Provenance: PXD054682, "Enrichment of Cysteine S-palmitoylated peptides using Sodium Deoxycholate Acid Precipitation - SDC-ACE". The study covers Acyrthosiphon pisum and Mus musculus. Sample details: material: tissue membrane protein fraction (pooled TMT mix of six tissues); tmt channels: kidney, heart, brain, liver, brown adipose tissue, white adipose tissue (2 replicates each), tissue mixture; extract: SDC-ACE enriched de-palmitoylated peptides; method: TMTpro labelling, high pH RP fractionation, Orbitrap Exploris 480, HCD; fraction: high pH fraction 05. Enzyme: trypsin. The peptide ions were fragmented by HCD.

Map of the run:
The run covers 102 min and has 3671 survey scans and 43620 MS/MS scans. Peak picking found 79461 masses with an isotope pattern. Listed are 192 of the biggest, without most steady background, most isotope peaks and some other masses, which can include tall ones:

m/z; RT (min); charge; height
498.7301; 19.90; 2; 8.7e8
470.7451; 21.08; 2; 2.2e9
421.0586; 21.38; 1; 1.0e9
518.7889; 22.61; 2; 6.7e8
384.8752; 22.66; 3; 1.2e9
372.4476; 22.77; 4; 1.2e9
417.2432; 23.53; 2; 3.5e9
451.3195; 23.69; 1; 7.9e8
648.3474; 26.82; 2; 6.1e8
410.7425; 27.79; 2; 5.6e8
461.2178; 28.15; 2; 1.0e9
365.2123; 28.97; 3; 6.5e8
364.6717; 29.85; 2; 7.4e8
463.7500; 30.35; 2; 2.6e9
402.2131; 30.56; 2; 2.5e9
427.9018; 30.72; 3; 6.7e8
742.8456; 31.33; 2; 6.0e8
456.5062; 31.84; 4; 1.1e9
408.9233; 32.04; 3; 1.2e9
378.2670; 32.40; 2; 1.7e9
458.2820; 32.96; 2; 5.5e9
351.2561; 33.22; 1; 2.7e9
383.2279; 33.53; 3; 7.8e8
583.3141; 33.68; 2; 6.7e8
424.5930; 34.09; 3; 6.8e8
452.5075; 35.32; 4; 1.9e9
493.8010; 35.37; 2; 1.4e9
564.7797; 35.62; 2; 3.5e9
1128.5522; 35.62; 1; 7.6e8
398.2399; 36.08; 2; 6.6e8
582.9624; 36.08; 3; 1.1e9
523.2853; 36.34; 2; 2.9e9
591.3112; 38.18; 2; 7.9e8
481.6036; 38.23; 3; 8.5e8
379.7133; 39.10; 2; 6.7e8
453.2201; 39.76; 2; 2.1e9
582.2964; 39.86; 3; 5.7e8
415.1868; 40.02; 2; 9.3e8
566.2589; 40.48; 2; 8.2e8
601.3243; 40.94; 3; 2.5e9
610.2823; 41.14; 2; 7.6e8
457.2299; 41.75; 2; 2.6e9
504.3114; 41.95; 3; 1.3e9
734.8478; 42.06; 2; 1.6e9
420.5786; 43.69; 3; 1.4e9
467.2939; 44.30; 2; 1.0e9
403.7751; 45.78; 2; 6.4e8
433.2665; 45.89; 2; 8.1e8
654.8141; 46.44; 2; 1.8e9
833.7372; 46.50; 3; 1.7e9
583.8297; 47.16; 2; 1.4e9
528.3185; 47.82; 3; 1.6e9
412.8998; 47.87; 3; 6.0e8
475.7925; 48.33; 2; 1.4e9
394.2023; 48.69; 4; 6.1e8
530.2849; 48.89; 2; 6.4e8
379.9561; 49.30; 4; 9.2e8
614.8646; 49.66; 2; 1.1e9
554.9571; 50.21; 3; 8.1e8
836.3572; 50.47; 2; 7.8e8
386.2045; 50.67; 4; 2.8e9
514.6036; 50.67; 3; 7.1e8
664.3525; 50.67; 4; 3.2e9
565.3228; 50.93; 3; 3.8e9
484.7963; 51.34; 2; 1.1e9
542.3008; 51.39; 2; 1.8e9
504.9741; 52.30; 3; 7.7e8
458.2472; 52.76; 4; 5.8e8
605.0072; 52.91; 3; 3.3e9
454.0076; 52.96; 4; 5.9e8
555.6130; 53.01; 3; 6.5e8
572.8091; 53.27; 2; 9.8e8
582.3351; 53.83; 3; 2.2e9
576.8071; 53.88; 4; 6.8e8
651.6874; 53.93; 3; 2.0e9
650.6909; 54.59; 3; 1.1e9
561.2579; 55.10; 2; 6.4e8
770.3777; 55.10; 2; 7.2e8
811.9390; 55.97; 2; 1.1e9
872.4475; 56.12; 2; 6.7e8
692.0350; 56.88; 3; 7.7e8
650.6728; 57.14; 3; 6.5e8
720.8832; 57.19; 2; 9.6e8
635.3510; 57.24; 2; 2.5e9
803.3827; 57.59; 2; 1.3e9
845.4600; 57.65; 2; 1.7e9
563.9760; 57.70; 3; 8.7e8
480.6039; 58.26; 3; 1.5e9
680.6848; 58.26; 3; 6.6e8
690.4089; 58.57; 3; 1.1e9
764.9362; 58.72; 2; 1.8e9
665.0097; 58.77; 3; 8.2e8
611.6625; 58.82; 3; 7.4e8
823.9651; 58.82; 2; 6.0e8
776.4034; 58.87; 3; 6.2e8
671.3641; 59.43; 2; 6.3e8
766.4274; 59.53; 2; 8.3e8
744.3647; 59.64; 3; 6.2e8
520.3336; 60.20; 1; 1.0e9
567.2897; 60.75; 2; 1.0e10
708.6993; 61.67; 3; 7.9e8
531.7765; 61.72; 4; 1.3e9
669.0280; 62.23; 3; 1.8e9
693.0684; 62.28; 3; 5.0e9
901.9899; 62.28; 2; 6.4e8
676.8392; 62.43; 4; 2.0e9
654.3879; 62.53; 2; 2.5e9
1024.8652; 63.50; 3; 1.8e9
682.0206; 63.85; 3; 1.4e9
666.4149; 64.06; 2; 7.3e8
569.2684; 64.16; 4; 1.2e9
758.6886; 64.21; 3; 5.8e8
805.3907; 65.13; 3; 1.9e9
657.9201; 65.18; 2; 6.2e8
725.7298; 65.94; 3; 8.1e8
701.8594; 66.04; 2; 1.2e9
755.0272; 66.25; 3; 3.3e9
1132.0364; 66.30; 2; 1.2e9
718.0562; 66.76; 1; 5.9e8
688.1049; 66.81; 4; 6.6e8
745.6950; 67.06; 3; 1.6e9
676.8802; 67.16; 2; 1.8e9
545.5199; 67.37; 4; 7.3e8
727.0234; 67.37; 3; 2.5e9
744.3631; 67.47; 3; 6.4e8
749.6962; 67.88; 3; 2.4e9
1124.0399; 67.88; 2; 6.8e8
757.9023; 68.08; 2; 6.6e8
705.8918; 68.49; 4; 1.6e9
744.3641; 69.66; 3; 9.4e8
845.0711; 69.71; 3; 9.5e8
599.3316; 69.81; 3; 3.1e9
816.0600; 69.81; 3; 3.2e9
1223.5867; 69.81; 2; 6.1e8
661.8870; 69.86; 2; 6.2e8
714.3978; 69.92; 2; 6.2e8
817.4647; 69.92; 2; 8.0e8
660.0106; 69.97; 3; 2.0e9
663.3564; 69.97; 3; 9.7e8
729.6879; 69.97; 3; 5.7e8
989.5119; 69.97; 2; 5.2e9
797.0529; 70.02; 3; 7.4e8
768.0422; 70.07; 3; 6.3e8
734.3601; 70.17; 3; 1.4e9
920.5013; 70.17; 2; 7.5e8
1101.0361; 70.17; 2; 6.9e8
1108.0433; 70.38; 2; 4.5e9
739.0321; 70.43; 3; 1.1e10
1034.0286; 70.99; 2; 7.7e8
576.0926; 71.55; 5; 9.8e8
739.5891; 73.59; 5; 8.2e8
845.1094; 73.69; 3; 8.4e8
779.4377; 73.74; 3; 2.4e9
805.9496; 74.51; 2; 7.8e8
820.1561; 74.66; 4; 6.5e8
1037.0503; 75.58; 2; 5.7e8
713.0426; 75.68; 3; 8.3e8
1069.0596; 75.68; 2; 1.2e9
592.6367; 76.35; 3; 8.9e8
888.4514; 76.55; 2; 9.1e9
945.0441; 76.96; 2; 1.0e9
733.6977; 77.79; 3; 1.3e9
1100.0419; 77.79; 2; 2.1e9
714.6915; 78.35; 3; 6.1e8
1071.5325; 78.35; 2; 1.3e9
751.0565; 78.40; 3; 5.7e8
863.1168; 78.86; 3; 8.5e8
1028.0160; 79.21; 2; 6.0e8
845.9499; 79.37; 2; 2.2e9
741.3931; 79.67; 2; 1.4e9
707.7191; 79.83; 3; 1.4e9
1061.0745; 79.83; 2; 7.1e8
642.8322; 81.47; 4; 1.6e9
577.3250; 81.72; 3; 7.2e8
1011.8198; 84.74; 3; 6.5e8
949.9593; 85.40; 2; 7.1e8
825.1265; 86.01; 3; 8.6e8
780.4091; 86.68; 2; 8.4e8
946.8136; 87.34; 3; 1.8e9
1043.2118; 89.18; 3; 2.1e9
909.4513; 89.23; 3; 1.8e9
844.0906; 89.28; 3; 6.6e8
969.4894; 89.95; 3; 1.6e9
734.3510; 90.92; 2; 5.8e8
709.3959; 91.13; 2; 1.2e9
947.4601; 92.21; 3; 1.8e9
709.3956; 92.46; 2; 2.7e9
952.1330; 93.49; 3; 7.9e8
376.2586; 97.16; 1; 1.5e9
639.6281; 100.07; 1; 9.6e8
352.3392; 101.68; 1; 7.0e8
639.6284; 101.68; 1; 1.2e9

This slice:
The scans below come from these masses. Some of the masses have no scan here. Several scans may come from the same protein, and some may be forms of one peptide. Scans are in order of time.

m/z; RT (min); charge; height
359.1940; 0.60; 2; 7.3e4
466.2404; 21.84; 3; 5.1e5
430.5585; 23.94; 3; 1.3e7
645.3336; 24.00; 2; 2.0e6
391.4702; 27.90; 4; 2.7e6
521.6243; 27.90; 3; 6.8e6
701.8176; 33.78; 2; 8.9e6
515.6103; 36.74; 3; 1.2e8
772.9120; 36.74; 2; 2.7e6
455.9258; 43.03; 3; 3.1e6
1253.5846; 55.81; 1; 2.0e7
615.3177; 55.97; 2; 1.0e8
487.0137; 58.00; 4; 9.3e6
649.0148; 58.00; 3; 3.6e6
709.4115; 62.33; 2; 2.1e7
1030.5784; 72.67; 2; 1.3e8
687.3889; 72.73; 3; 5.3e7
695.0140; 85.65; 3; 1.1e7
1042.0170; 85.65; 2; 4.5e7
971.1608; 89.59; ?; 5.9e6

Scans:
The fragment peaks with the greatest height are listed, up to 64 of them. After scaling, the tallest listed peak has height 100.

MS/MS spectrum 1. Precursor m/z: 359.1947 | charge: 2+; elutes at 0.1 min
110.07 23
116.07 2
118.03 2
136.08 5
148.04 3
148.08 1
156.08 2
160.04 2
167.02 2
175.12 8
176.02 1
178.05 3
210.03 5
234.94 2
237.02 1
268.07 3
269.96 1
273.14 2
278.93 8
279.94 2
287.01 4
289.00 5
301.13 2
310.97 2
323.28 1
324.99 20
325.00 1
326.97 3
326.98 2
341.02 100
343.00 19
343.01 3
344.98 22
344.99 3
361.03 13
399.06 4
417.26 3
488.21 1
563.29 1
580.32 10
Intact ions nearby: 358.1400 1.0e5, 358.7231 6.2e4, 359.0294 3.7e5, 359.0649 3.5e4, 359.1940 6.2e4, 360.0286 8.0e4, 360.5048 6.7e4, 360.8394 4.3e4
Proposed peptides: unassigned

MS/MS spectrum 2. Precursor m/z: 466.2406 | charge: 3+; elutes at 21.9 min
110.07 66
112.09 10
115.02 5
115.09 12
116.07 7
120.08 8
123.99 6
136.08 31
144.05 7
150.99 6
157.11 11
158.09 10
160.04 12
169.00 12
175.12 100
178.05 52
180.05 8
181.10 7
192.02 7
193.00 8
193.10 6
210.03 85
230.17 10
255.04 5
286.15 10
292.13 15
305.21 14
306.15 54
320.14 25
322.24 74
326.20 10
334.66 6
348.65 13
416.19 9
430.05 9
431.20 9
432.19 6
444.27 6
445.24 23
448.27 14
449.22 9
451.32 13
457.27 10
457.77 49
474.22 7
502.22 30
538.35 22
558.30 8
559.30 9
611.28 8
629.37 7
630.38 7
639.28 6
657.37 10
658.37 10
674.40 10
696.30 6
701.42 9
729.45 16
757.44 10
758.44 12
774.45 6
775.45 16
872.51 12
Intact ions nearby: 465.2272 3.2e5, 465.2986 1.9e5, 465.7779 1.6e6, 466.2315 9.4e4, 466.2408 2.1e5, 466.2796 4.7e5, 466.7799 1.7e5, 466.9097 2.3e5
Proposed peptides:
  RAC[+57.0215]GGHGYSK[+304.2071] (confident, 99%)
Peak identities: 451.32 (y1+); 538.35 (y2+); 701.42 (y3+); 758.44 (y4+); 502.22 (b5+); 639.28 (b6+); 320.14 (b6++); 696.30 (b7+); 348.65 (b7++); 474.22 (a5+); 611.28 (a6+); 110.07 (immonium H); 112.09 (immonium R-NH3); 136.08 (immonium Y); 305.21 (intact tag)

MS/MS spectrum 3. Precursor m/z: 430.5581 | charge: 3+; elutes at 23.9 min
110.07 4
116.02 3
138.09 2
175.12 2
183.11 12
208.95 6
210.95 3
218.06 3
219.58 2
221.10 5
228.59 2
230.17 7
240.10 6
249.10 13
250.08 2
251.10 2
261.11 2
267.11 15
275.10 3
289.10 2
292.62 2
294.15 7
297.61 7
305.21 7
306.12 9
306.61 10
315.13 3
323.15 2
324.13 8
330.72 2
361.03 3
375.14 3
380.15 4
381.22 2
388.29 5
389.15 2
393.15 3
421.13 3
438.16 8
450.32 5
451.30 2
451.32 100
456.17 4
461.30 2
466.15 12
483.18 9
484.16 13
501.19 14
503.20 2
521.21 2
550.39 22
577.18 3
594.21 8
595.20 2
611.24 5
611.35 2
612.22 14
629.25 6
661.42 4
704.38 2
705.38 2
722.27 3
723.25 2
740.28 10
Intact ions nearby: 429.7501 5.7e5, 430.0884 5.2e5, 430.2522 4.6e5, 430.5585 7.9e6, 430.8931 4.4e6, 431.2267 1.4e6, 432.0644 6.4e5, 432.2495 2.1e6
Proposed peptides:
  EHGC[+57.0215]QQVK[+304.2071] (confident, 99%)
Peak identities: 451.32 (y1+); 550.39 (y2+); 267.11 (b2+); 324.13 (b3+); 484.16 (b4+); 612.22 (b5+); 306.61 (b5++); 740.28 (b6+); 661.42 (y3-NH3+); 249.10 (b2-H2O+); 306.12 (b3-H2O+); 466.15 (b4-H2O+); 594.21 (b5-H2O+); 595.20 (b5-NH3+); 297.61 (b5-H2O++); 722.27 (b6-H2O+); 723.25 (b6-NH3+); 456.17 (a4+); 218.06 (int GC[+57.0215]); 289.10 (int C[+57.0215]Q); 483.18 (int HGC[+57.0215]Q); 110.07 (immonium H); 305.21 (intact tag)

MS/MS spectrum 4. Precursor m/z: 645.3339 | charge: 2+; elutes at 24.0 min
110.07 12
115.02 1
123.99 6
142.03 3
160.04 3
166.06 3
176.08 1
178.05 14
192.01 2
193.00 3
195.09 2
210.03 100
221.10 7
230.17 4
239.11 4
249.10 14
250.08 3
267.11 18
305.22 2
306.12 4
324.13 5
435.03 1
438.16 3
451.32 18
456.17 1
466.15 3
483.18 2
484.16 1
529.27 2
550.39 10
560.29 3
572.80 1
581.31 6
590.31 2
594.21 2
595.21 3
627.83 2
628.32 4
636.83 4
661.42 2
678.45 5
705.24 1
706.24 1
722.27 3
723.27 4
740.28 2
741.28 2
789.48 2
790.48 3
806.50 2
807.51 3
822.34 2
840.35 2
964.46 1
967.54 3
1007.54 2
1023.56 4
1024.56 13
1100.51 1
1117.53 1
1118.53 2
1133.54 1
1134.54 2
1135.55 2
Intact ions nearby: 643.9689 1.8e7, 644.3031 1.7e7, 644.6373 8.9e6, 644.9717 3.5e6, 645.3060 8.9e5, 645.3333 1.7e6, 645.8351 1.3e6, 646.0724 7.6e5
Same neutral mass as scan 3, at another charge and at about the same time. The peaks in common include that scan's b2+, b3+, b4+, b6+, y1+ and y2+.
Proposed peptides:
  EHGC[+57.0215]QQVK[+304.2071] (confident, 99%)
Peak identities: 451.32 (y1+); 550.39 (y2+); 678.45 (y3+); 806.50 (y4+); 1023.56 (y6+); 267.11 (b2+); 324.13 (b3+); 484.16 (b4+); 740.28 (b6+); 661.42 (y3-NH3+); 789.48 (y4-NH3+); 249.10 (b2-H2O+); 306.12 (b3-H2O+); 466.15 (b4-H2O+); 594.21 (b5-H2O+); 722.27 (b6-H2O+); 239.11 (a2+); 456.17 (a4+); 483.18 (int HGC[+57.0215]Q); 110.07 (immonium H); 305.22 (intact tag); 807.51 (y4+ iso1)

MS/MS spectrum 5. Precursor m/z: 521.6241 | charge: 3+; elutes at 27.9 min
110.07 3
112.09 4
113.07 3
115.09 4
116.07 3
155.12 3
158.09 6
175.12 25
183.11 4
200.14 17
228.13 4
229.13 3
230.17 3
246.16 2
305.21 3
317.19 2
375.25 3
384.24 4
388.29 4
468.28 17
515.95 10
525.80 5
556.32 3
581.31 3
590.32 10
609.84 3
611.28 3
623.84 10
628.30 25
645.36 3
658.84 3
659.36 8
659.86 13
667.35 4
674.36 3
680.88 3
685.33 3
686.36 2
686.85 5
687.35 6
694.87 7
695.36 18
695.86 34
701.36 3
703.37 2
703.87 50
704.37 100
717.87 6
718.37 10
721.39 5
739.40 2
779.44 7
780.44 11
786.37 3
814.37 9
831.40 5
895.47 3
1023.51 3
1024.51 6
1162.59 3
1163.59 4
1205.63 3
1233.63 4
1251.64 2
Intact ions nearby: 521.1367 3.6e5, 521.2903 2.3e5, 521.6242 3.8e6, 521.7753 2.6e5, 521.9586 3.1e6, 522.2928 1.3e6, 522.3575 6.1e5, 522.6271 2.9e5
Proposed peptides:
  NLREDGEK[+304.2071]AAR (confident, 99%)
Peak identities: 175.12 (y1+); 246.16 (y2+); 317.19 (y3+); 375.25 (y4++); 468.28 (y6++); 525.80 (y7++); 590.32 (y8++); 228.13 (b2+); 384.24 (b3+); 628.30 (b5+); 685.33 (b6+); 814.37 (b7+); 623.84 (b8++); 659.36 (b9++); 694.87 (b10++); 158.09 (y1-NH3+); 229.13 (y2-NH3+); 581.31 (y8-H2O++); 659.86 (y9-NH3++); 611.28 (b5-NH3+); 686.36 (b10-NH3++); 200.14 (a2+); 786.37 (a7+); 515.95 (precursor-NH3+++); 112.09 (immonium R-NH3); 305.21 (intact tag)

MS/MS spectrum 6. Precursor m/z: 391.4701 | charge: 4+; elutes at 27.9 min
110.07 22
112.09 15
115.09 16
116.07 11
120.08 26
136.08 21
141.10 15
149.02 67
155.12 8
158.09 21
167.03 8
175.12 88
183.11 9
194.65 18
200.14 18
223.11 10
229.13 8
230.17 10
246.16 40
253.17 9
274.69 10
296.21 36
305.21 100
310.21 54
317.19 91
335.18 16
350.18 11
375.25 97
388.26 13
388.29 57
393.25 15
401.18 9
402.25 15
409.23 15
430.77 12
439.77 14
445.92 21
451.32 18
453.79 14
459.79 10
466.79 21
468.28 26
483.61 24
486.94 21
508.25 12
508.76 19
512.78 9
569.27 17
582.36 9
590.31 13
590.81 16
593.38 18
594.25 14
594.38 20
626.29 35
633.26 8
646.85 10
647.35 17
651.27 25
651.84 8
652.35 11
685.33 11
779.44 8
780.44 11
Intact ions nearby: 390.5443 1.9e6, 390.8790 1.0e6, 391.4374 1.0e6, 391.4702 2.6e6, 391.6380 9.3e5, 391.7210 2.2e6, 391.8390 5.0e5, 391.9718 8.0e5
The same neutral mass as scan 5, at another charge and at about the same time. Shared peaks include scan 5's b6+, y1+, y2+, y3+, y4++, y6++ and y8++.
Proposed peptides:
  NLREDGEK[+304.2071]AAR (confident, 99%)
Peak identities: 175.12 (y1+); 246.16 (y2+); 317.19 (y3+); 375.25 (y4++); 439.77 (y5++); 468.28 (y6++); 590.31 (y8++); 445.92 (y9+++); 483.61 (y10+++); 685.33 (b6+); 158.09 (y1-NH3+); 229.13 (y2-NH3+); 430.77 (y5-H2O++); 200.14 (a2+); 401.18 (int RED); 112.09 (immonium R-NH3); 305.21 (intact tag); 590.81 (y8++ iso1)

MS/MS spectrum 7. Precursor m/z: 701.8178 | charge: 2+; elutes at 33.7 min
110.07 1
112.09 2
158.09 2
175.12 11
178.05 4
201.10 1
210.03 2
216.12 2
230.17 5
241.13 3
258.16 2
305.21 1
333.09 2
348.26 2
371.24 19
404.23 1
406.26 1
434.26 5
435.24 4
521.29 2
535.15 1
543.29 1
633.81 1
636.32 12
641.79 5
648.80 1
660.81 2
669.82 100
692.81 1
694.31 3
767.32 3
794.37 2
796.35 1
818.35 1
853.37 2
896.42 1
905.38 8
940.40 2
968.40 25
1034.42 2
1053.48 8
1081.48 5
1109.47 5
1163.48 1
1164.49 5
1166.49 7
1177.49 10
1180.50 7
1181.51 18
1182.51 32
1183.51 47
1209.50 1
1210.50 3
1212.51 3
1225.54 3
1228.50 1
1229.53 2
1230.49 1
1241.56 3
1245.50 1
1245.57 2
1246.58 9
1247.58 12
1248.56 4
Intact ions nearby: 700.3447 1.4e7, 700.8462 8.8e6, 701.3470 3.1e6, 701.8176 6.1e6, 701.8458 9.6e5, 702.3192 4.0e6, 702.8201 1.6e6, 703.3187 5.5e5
Proposed peptides:
  [+304.2071]-ESDC[+57.0215]GDIM[+15.9949]R (confident, 99%)
Peak identities: 175.12 (y1+); 435.24 (y3+); 767.32 (y6+); 434.26 (b1+); 521.29 (b2+); 636.32 (b3+); 796.35 (b4+); 853.37 (b5+); 968.40 (b6+); 1081.48 (b7+); 158.09 (y1-NH3+); 258.16 (y2-CH4SO+); 371.24 (y3-CH4SO+); 543.29 (y5-CH4SO+); 818.35 (y7-CH4SO+); 905.38 (y8-CH4SO+); 1210.50 (b8-H2O+); 406.26 (a1+); 940.40 (a6+); 1053.48 (a7+); 669.82 (precursor-CH4SO++); 692.81 (precursor-H2O++); 112.09 (immonium R-NH3); 305.21 (intact tag)

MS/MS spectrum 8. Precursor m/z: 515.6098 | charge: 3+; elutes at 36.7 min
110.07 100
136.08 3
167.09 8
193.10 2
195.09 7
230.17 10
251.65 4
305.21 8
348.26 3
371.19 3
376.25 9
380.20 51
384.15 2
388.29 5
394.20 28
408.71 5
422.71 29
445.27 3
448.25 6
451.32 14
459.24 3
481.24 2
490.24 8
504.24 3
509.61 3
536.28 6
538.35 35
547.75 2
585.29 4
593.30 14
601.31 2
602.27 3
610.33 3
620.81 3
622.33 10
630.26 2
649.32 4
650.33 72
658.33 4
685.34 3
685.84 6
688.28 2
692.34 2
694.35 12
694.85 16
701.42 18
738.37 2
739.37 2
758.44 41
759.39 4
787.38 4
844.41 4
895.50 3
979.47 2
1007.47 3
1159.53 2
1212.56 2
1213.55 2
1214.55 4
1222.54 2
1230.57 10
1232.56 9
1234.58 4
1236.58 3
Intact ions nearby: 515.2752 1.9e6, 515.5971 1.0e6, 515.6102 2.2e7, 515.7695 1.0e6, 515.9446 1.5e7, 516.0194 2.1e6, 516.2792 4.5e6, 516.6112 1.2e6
Compared with scan 2, this peptide measures about 148.11 Da heavier. Shared peaks include that scan's y1+, y2+, y3+ and y4+. Moved by the same mass, divided by the ion's charge: scan 2's b5+ to 650.33 (b4+ here), b6+ to 787.38 (b5+ here), b6++ to 394.20 (b5++ here), b7+ to 844.41 (b6+ here), b7++ to 422.71 (b6++ here).
Proposed peptides:
  [+304.2071]-AC[+57.0215]GGHGYSK[+304.2071] (confident, 99%)
Peak identities: 451.32 (y1+); 538.35 (y2+); 701.42 (y3+); 758.44 (y4+); 895.50 (y5+); 448.25 (y5++); 585.29 (y8++); 376.25 (b1+); 536.28 (b2+); 593.30 (b3+); 650.33 (b4+); 787.38 (b5+); 394.20 (b5++); 844.41 (b6+); 422.71 (b6++); 1007.47 (b7+); 504.24 (b7++); 547.75 (b8++); 348.26 (a1+); 622.33 (a4+); 759.39 (a5+); 979.47 (a7+); 509.61 (precursor-H2O+++); 167.09 (int GH-CO); 195.09 (int GH); 110.07 (immonium H); 136.08 (immonium Y); 305.21 (intact tag)

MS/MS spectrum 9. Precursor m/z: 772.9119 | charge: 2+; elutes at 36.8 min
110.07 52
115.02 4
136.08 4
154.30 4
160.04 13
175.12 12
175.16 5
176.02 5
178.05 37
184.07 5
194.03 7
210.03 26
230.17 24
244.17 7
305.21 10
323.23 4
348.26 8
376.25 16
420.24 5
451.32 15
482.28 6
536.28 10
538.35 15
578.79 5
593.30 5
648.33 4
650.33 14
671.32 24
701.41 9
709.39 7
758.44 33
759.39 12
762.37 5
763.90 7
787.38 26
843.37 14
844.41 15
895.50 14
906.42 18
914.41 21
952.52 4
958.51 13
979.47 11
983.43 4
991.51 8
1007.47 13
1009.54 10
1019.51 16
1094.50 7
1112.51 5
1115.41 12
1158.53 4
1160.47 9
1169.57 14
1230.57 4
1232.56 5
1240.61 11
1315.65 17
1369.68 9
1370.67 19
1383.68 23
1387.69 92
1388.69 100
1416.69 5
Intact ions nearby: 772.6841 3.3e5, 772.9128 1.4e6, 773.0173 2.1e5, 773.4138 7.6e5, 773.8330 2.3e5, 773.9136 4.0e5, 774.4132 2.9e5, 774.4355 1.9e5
Same neutral mass as scan 8, at another charge and at about the same time. Shared peaks include scan 8's b5+, b6+, b7+, y1+, y2+, y3+, y4+ and y5+.
Proposed peptides:
  [+304.2071]-AC[+57.0215]GGHGYSK[+304.2071] (confident, 99%)
Peak identities: 451.32 (y1+); 538.35 (y2+); 701.41 (y3+); 758.44 (y4+); 895.50 (y5+); 952.52 (y6+); 1009.54 (y7+); 1169.57 (y8+); 376.25 (b1+); 536.28 (b2+); 593.30 (b3+); 650.33 (b4+); 787.38 (b5+); 844.41 (b6+); 1007.47 (b7+); 1094.50 (b8+); 348.26 (a1+); 759.39 (a5+); 979.47 (a7+); 763.90 (precursor-H2O++); 110.07 (immonium H); 136.08 (immonium Y); 305.21 (intact tag)

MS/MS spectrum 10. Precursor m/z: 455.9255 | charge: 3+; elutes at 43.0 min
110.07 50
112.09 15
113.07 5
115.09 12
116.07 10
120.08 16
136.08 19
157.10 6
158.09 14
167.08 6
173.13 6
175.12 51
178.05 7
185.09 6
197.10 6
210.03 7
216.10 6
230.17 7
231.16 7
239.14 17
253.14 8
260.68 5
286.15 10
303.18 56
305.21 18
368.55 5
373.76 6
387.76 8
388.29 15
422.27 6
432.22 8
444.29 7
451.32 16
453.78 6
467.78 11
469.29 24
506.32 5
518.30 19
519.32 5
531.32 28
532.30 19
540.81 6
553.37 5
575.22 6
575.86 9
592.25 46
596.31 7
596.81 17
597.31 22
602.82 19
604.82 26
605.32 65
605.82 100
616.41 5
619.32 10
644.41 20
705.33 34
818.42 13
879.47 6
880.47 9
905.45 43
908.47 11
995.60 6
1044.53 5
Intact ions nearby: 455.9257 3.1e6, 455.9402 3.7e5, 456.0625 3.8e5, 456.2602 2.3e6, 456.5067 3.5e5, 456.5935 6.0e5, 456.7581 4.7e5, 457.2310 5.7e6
Proposed peptides:
  [+304.2071]-RSLLC[+57.0215]EQR (confident, 99%)
Peak identities: 175.12 (y1+); 303.18 (y2+); 432.22 (y3+); 592.25 (y4+); 705.33 (y5+); 818.42 (y6+); 905.45 (y7+); 231.16 (b1++); 387.76 (b4++); 467.78 (b5++); 532.30 (b6++); 158.09 (y1-NH3+); 286.15 (y2-NH3+); 575.22 (y4-NH3+); 531.32 (b2-NH3+); 644.41 (b3-NH3+); 112.09 (immonium R-NH3); 305.21 (intact tag)

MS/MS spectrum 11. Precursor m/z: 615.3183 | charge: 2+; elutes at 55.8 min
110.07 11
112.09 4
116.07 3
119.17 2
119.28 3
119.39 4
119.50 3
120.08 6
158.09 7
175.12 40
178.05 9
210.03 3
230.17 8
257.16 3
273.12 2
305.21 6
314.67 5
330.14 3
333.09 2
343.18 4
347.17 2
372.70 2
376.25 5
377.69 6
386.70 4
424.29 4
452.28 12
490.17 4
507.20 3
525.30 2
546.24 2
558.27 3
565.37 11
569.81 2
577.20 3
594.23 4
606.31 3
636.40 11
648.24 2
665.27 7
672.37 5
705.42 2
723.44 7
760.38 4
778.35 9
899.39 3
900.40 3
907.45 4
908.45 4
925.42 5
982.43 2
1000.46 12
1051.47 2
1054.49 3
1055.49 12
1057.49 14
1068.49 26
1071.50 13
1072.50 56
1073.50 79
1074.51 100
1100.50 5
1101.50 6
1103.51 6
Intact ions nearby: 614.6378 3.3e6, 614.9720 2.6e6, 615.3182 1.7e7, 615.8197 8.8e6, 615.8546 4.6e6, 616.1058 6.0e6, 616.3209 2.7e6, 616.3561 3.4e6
Proposed peptides:
  [+304.2071]-FLASC[+57.0215]GDR (confident, 99%)
Peak identities: 175.12 (y1+); 347.17 (y3+); 507.20 (y4+); 594.23 (y5+); 665.27 (y6+); 778.35 (y7+); 452.28 (b1+); 565.37 (b2+); 636.40 (b3+); 723.44 (b4+); 158.09 (y1-NH3+); 273.12 (y2-NH3+); 330.14 (y3-NH3+); 490.17 (y4-NH3+); 577.20 (y5-NH3+); 648.24 (y6-NH3+); 705.42 (b4-H2O+); 424.29 (a1+); 606.31 (precursor-H2O++); 333.09 (int C[+57.0215]GD); 112.09 (immonium R-NH3); 120.08 (immonium F); 305.21 (intact tag)

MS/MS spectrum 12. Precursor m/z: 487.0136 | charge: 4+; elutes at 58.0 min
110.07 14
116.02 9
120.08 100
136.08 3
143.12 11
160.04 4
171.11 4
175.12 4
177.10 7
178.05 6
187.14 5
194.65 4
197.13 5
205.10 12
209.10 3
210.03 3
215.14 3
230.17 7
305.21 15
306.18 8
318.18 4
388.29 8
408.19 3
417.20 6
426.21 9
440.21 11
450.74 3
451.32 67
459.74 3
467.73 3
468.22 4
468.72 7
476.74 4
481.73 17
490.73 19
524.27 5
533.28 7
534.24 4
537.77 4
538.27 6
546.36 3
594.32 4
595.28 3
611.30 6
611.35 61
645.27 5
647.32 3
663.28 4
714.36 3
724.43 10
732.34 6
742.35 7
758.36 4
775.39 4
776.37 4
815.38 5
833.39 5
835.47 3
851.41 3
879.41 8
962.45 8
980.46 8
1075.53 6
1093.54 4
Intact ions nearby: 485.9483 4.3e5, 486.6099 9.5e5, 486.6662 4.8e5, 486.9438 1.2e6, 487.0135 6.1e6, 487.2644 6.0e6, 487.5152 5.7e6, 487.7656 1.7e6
Proposed peptides:
  FGLESHAHTIQIC[+57.0215]K[+304.2071] (confident, 99%)
Peak identities: 451.32 (y1+); 611.35 (y2+); 306.18 (y2++); 724.43 (y3+); 205.10 (b2+); 318.18 (b3+); 742.35 (b7+); 879.41 (b8+); 440.21 (b8++); 980.46 (b9+); 490.73 (b9++); 1093.54 (b10+); 611.30 (b11++); 594.32 (y2-NH3+); 835.47 (y4-NH3+); 962.45 (b9-H2O+); 481.73 (b9-H2O++); 1075.53 (b10-H2O+); 538.27 (b10-H2O++); 177.10 (a2+); 714.36 (a7+); 851.41 (a8+); 143.12 (int GL-CO); 171.11 (int GL); 187.14 (int TI-CO); 197.13 (int TI-H2O); 209.10 (int HA); 215.14 (int TI); 110.07 (immonium H); 120.08 (immonium F); 305.21 (intact tag)

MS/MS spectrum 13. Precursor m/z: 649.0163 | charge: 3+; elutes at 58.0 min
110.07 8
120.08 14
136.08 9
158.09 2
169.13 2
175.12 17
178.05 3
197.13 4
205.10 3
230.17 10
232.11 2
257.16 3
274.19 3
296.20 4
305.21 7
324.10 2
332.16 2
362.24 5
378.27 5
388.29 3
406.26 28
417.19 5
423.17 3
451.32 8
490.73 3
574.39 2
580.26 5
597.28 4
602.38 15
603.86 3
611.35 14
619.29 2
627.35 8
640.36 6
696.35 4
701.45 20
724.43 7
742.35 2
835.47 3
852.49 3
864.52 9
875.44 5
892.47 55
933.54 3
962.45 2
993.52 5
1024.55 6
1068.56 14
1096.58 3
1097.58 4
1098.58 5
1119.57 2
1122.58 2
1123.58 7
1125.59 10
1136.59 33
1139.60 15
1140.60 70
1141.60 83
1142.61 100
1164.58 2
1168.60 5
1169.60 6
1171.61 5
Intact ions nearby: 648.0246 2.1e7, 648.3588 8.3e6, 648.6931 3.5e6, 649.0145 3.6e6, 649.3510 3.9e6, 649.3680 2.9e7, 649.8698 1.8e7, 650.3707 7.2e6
Same neutral mass as scan 12, in a different charge state and at about the same time. Shared peaks include that scan's b2+, b7+, b9++, y1+, y2+ and y3+.
Proposed peptides:
  FGLESHAHTIQIC[+57.0215]K[+304.2071] (probable, 90%)
Peak identities: 451.32 (y1+); 611.35 (y2+); 724.43 (y3+); 852.49 (y4+); 205.10 (b2+); 742.35 (b7+); 490.73 (b9++); 835.47 (y4-NH3+); 962.45 (b9-H2O+); 110.07 (immonium H); 120.08 (immonium F); 305.21 (intact tag)

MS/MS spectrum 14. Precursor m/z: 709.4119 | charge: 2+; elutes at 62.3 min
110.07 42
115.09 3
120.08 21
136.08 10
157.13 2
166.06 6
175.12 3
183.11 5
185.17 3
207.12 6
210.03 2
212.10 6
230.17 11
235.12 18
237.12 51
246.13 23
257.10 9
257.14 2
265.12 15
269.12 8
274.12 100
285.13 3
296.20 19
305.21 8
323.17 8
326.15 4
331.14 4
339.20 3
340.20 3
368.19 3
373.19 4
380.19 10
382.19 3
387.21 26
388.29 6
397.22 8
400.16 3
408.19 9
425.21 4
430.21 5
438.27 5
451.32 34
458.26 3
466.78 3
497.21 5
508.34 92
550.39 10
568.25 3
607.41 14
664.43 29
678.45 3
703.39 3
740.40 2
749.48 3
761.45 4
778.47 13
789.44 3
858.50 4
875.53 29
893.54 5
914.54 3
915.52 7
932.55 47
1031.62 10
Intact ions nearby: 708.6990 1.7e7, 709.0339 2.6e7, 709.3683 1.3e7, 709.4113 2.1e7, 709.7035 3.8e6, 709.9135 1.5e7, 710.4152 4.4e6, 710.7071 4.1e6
Proposed peptides:
  IC[+57.0215]IVGPNGVGK[+304.2071] (confident, 99%)
Peak identities: 451.32 (y1+); 508.34 (y2+); 607.41 (y3+); 664.43 (y4+); 778.47 (y5+); 875.53 (y6+); 438.27 (y6++); 932.55 (y7+); 466.78 (y7++); 1031.62 (y8+); 274.12 (b2+); 387.21 (b3+); 761.45 (y5-NH3+); 858.50 (y6-NH3+); 915.52 (y7-NH3+); 458.26 (y7-NH3++); 246.13 (a2+); 212.10 (int PN); 269.12 (int GPN); 326.15 (int GPNG); 368.19 (int VGPN); 373.19 (int C[+57.0215]IV); 425.21 (int PNGVG); 430.21 (int C[+57.0215]IVG); 305.21 (intact tag)

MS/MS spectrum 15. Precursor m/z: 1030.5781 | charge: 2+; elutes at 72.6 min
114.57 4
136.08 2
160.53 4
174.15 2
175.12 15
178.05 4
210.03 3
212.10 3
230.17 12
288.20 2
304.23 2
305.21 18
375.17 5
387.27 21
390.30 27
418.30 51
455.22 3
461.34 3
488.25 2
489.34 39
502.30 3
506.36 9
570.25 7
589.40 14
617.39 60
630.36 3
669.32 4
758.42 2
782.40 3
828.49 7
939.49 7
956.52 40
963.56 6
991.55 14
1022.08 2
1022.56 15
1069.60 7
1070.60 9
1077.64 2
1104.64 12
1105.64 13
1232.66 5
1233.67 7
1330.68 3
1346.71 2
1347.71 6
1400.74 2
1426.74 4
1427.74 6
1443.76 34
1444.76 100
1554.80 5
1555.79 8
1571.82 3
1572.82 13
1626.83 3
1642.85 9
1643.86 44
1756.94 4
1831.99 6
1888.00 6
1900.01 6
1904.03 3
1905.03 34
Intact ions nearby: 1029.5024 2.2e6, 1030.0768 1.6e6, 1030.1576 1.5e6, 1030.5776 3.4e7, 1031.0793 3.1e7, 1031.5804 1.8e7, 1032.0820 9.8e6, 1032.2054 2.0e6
Proposed peptides:
  [+304.2071]-IAQPNYIPTQQDVLR (confident, 99%)
Peak identities: 175.12 (y1+); 288.20 (y2+); 387.27 (y3+); 502.30 (y4+); 630.36 (y5+); 758.42 (y6+); 956.52 (y8+); 1069.60 (y9+); 1232.66 (y10+); 1346.71 (y11+); 1443.76 (y12+); 1571.82 (y13+); 1642.85 (y14+); 418.30 (b1+); 489.34 (b2+); 617.39 (b3+); 828.49 (b5+); 991.55 (b6+); 1104.64 (b7+); 939.49 (y8-NH3+); 1426.74 (y12-NH3+); 1554.80 (y13-NH3+); 390.30 (a1+); 461.34 (a2+); 589.40 (a3+); 963.56 (a6+); 212.10 (int PN); 375.17 (int PNY); 455.22 (int PTQQ); 488.25 (int PNYI); 570.25 (int PTQQD); 669.32 (int PTQQDV); 136.08 (immonium Y); 305.21 (intact tag); 1070.60 (y9+ iso1); 1105.64 (b7+ iso1); 1233.67 (y10+ iso1); 1427.74 (y12-NH3+ iso1); 1555.79 (y13-NH3+ iso1)

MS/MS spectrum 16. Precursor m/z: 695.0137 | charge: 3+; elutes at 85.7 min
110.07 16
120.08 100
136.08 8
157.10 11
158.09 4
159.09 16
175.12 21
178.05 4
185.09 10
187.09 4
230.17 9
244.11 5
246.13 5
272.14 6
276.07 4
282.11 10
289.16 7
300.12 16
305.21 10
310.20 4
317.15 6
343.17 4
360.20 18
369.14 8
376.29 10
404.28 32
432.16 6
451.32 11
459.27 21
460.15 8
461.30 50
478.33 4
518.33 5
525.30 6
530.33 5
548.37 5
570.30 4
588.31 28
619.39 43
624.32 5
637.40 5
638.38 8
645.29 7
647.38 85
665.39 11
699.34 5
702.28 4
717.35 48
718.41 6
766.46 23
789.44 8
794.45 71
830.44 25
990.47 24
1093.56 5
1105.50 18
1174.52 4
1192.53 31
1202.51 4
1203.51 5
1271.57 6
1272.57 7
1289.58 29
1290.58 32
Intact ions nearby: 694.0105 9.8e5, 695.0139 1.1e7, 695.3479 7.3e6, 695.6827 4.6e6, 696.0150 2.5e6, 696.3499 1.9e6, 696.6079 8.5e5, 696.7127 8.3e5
Proposed peptides:
  [+304.2071]-VGWFPSDC[+57.0215]LEEVANR (confident, 99%)
Peak identities: 175.12 (y1+); 289.16 (y2+); 360.20 (y3+); 459.27 (y4+); 588.31 (y5+); 717.35 (y6+); 830.44 (y7+); 990.47 (y8+); 1105.50 (y9+); 1192.53 (y10+); 1289.58 (y11+); 645.29 (y11++); 404.28 (b1+); 461.30 (b2+); 647.38 (b3+); 794.45 (b4+); 1093.56 (b7+); 158.09 (y1-NH3+); 272.14 (y2-NH3+); 343.17 (y3-NH3+); 570.30 (y5-H2O+); 699.34 (y6-H2O+); 1174.52 (y10-H2O+); 1271.57 (y11-H2O+); 376.29 (a1+); 619.39 (a3+); 766.46 (a4+); 157.10 (int PS-CO); 185.09 (int PS); 276.07 (int DC[+57.0215]); 282.11 (int PSD-H2O); 300.12 (int PSD); 460.15 (int PSDC[+57.0215]); 702.28 (int PSDC[+57.0215]LE); 120.08 (immonium F); 159.09 (immonium W); 305.21 (intact tag); 1272.57 (y11-H2O+ iso1); 1290.58 (y11+ iso1)

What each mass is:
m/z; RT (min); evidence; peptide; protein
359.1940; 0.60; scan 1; unlabelled; -
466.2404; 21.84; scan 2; RAC[+57.0215]GGHGYSK[+304.2071]; Acox2
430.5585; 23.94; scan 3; EHGC[+57.0215]QQVK[+304.2071]; Tgm2
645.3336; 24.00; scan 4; EHGC[+57.0215]QQVK[+304.2071]; Tgm2
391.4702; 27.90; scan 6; NLREDGEK[+304.2071]AAR; Gnai1 (or a close relative)
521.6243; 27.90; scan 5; NLREDGEK[+304.2071]AAR; Gnai1 (or a close relative)
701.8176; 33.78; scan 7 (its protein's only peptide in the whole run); [+304.2071]-ESDC[+57.0215]GDIM[+15.9949]R; Sat2 (rests on one peptide)
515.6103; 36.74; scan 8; [+304.2071]-AC[+57.0215]GGHGYSK[+304.2071]; Acox2
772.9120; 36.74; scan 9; [+304.2071]-AC[+57.0215]GGHGYSK[+304.2071]; Acox2
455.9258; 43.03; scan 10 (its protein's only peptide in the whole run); [+304.2071]-RSLLC[+57.0215]EQR; Vps33a (rests on one peptide)
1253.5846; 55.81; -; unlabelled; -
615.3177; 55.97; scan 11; [+304.2071]-FLASC[+57.0215]GDR; Tbl2
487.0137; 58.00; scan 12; FGLESHAHTIQIC[+57.0215]K[+304.2071]; Abcf1
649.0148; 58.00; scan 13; FGLESHAHTIQIC[+57.0215]K[+304.2071]; Abcf1
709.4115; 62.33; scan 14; IC[+57.0215]IVGPNGVGK[+304.2071]; Abcf1
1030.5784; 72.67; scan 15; [+304.2071]-IAQPNYIPTQQDVLR; Gnai1
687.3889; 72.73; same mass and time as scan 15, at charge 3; [+304.2071]-IAQPNYIPTQQDVLR; Gnai1
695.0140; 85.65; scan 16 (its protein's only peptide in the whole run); [+304.2071]-VGWFPSDC[+57.0215]LEEVANR; Shank1 (rests on one peptide)
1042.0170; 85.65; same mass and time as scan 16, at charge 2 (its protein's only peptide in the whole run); [+304.2071]-VGWFPSDC[+57.0215]LEEVANR; Shank1 (rests on one peptide)
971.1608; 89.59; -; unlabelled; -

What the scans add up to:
- Scans 2, 8 and 9: 2 peptides of Peroxisomal acyl-coenzyme A oxidase 2 (Acox2, Q9QXD1). These scans cover residues 410-419 of its 681 residues.
- Scans 5, 6 and 15: 2 peptides of Guanine nucleotide-binding protein G(i) subunit alpha-1 (Gnai1, B2RSH2). These scans cover residues 22-32 and 162-176 of its 354 residues. 1 of the peptides could also come from a close relative.
- Scans 12, 13 and 14: 2 peptides of ATP-binding cassette sub-family F member 1 (Abcf1, Q6P542). These scans cover residues 646-656 and 721-734 of its 837 residues.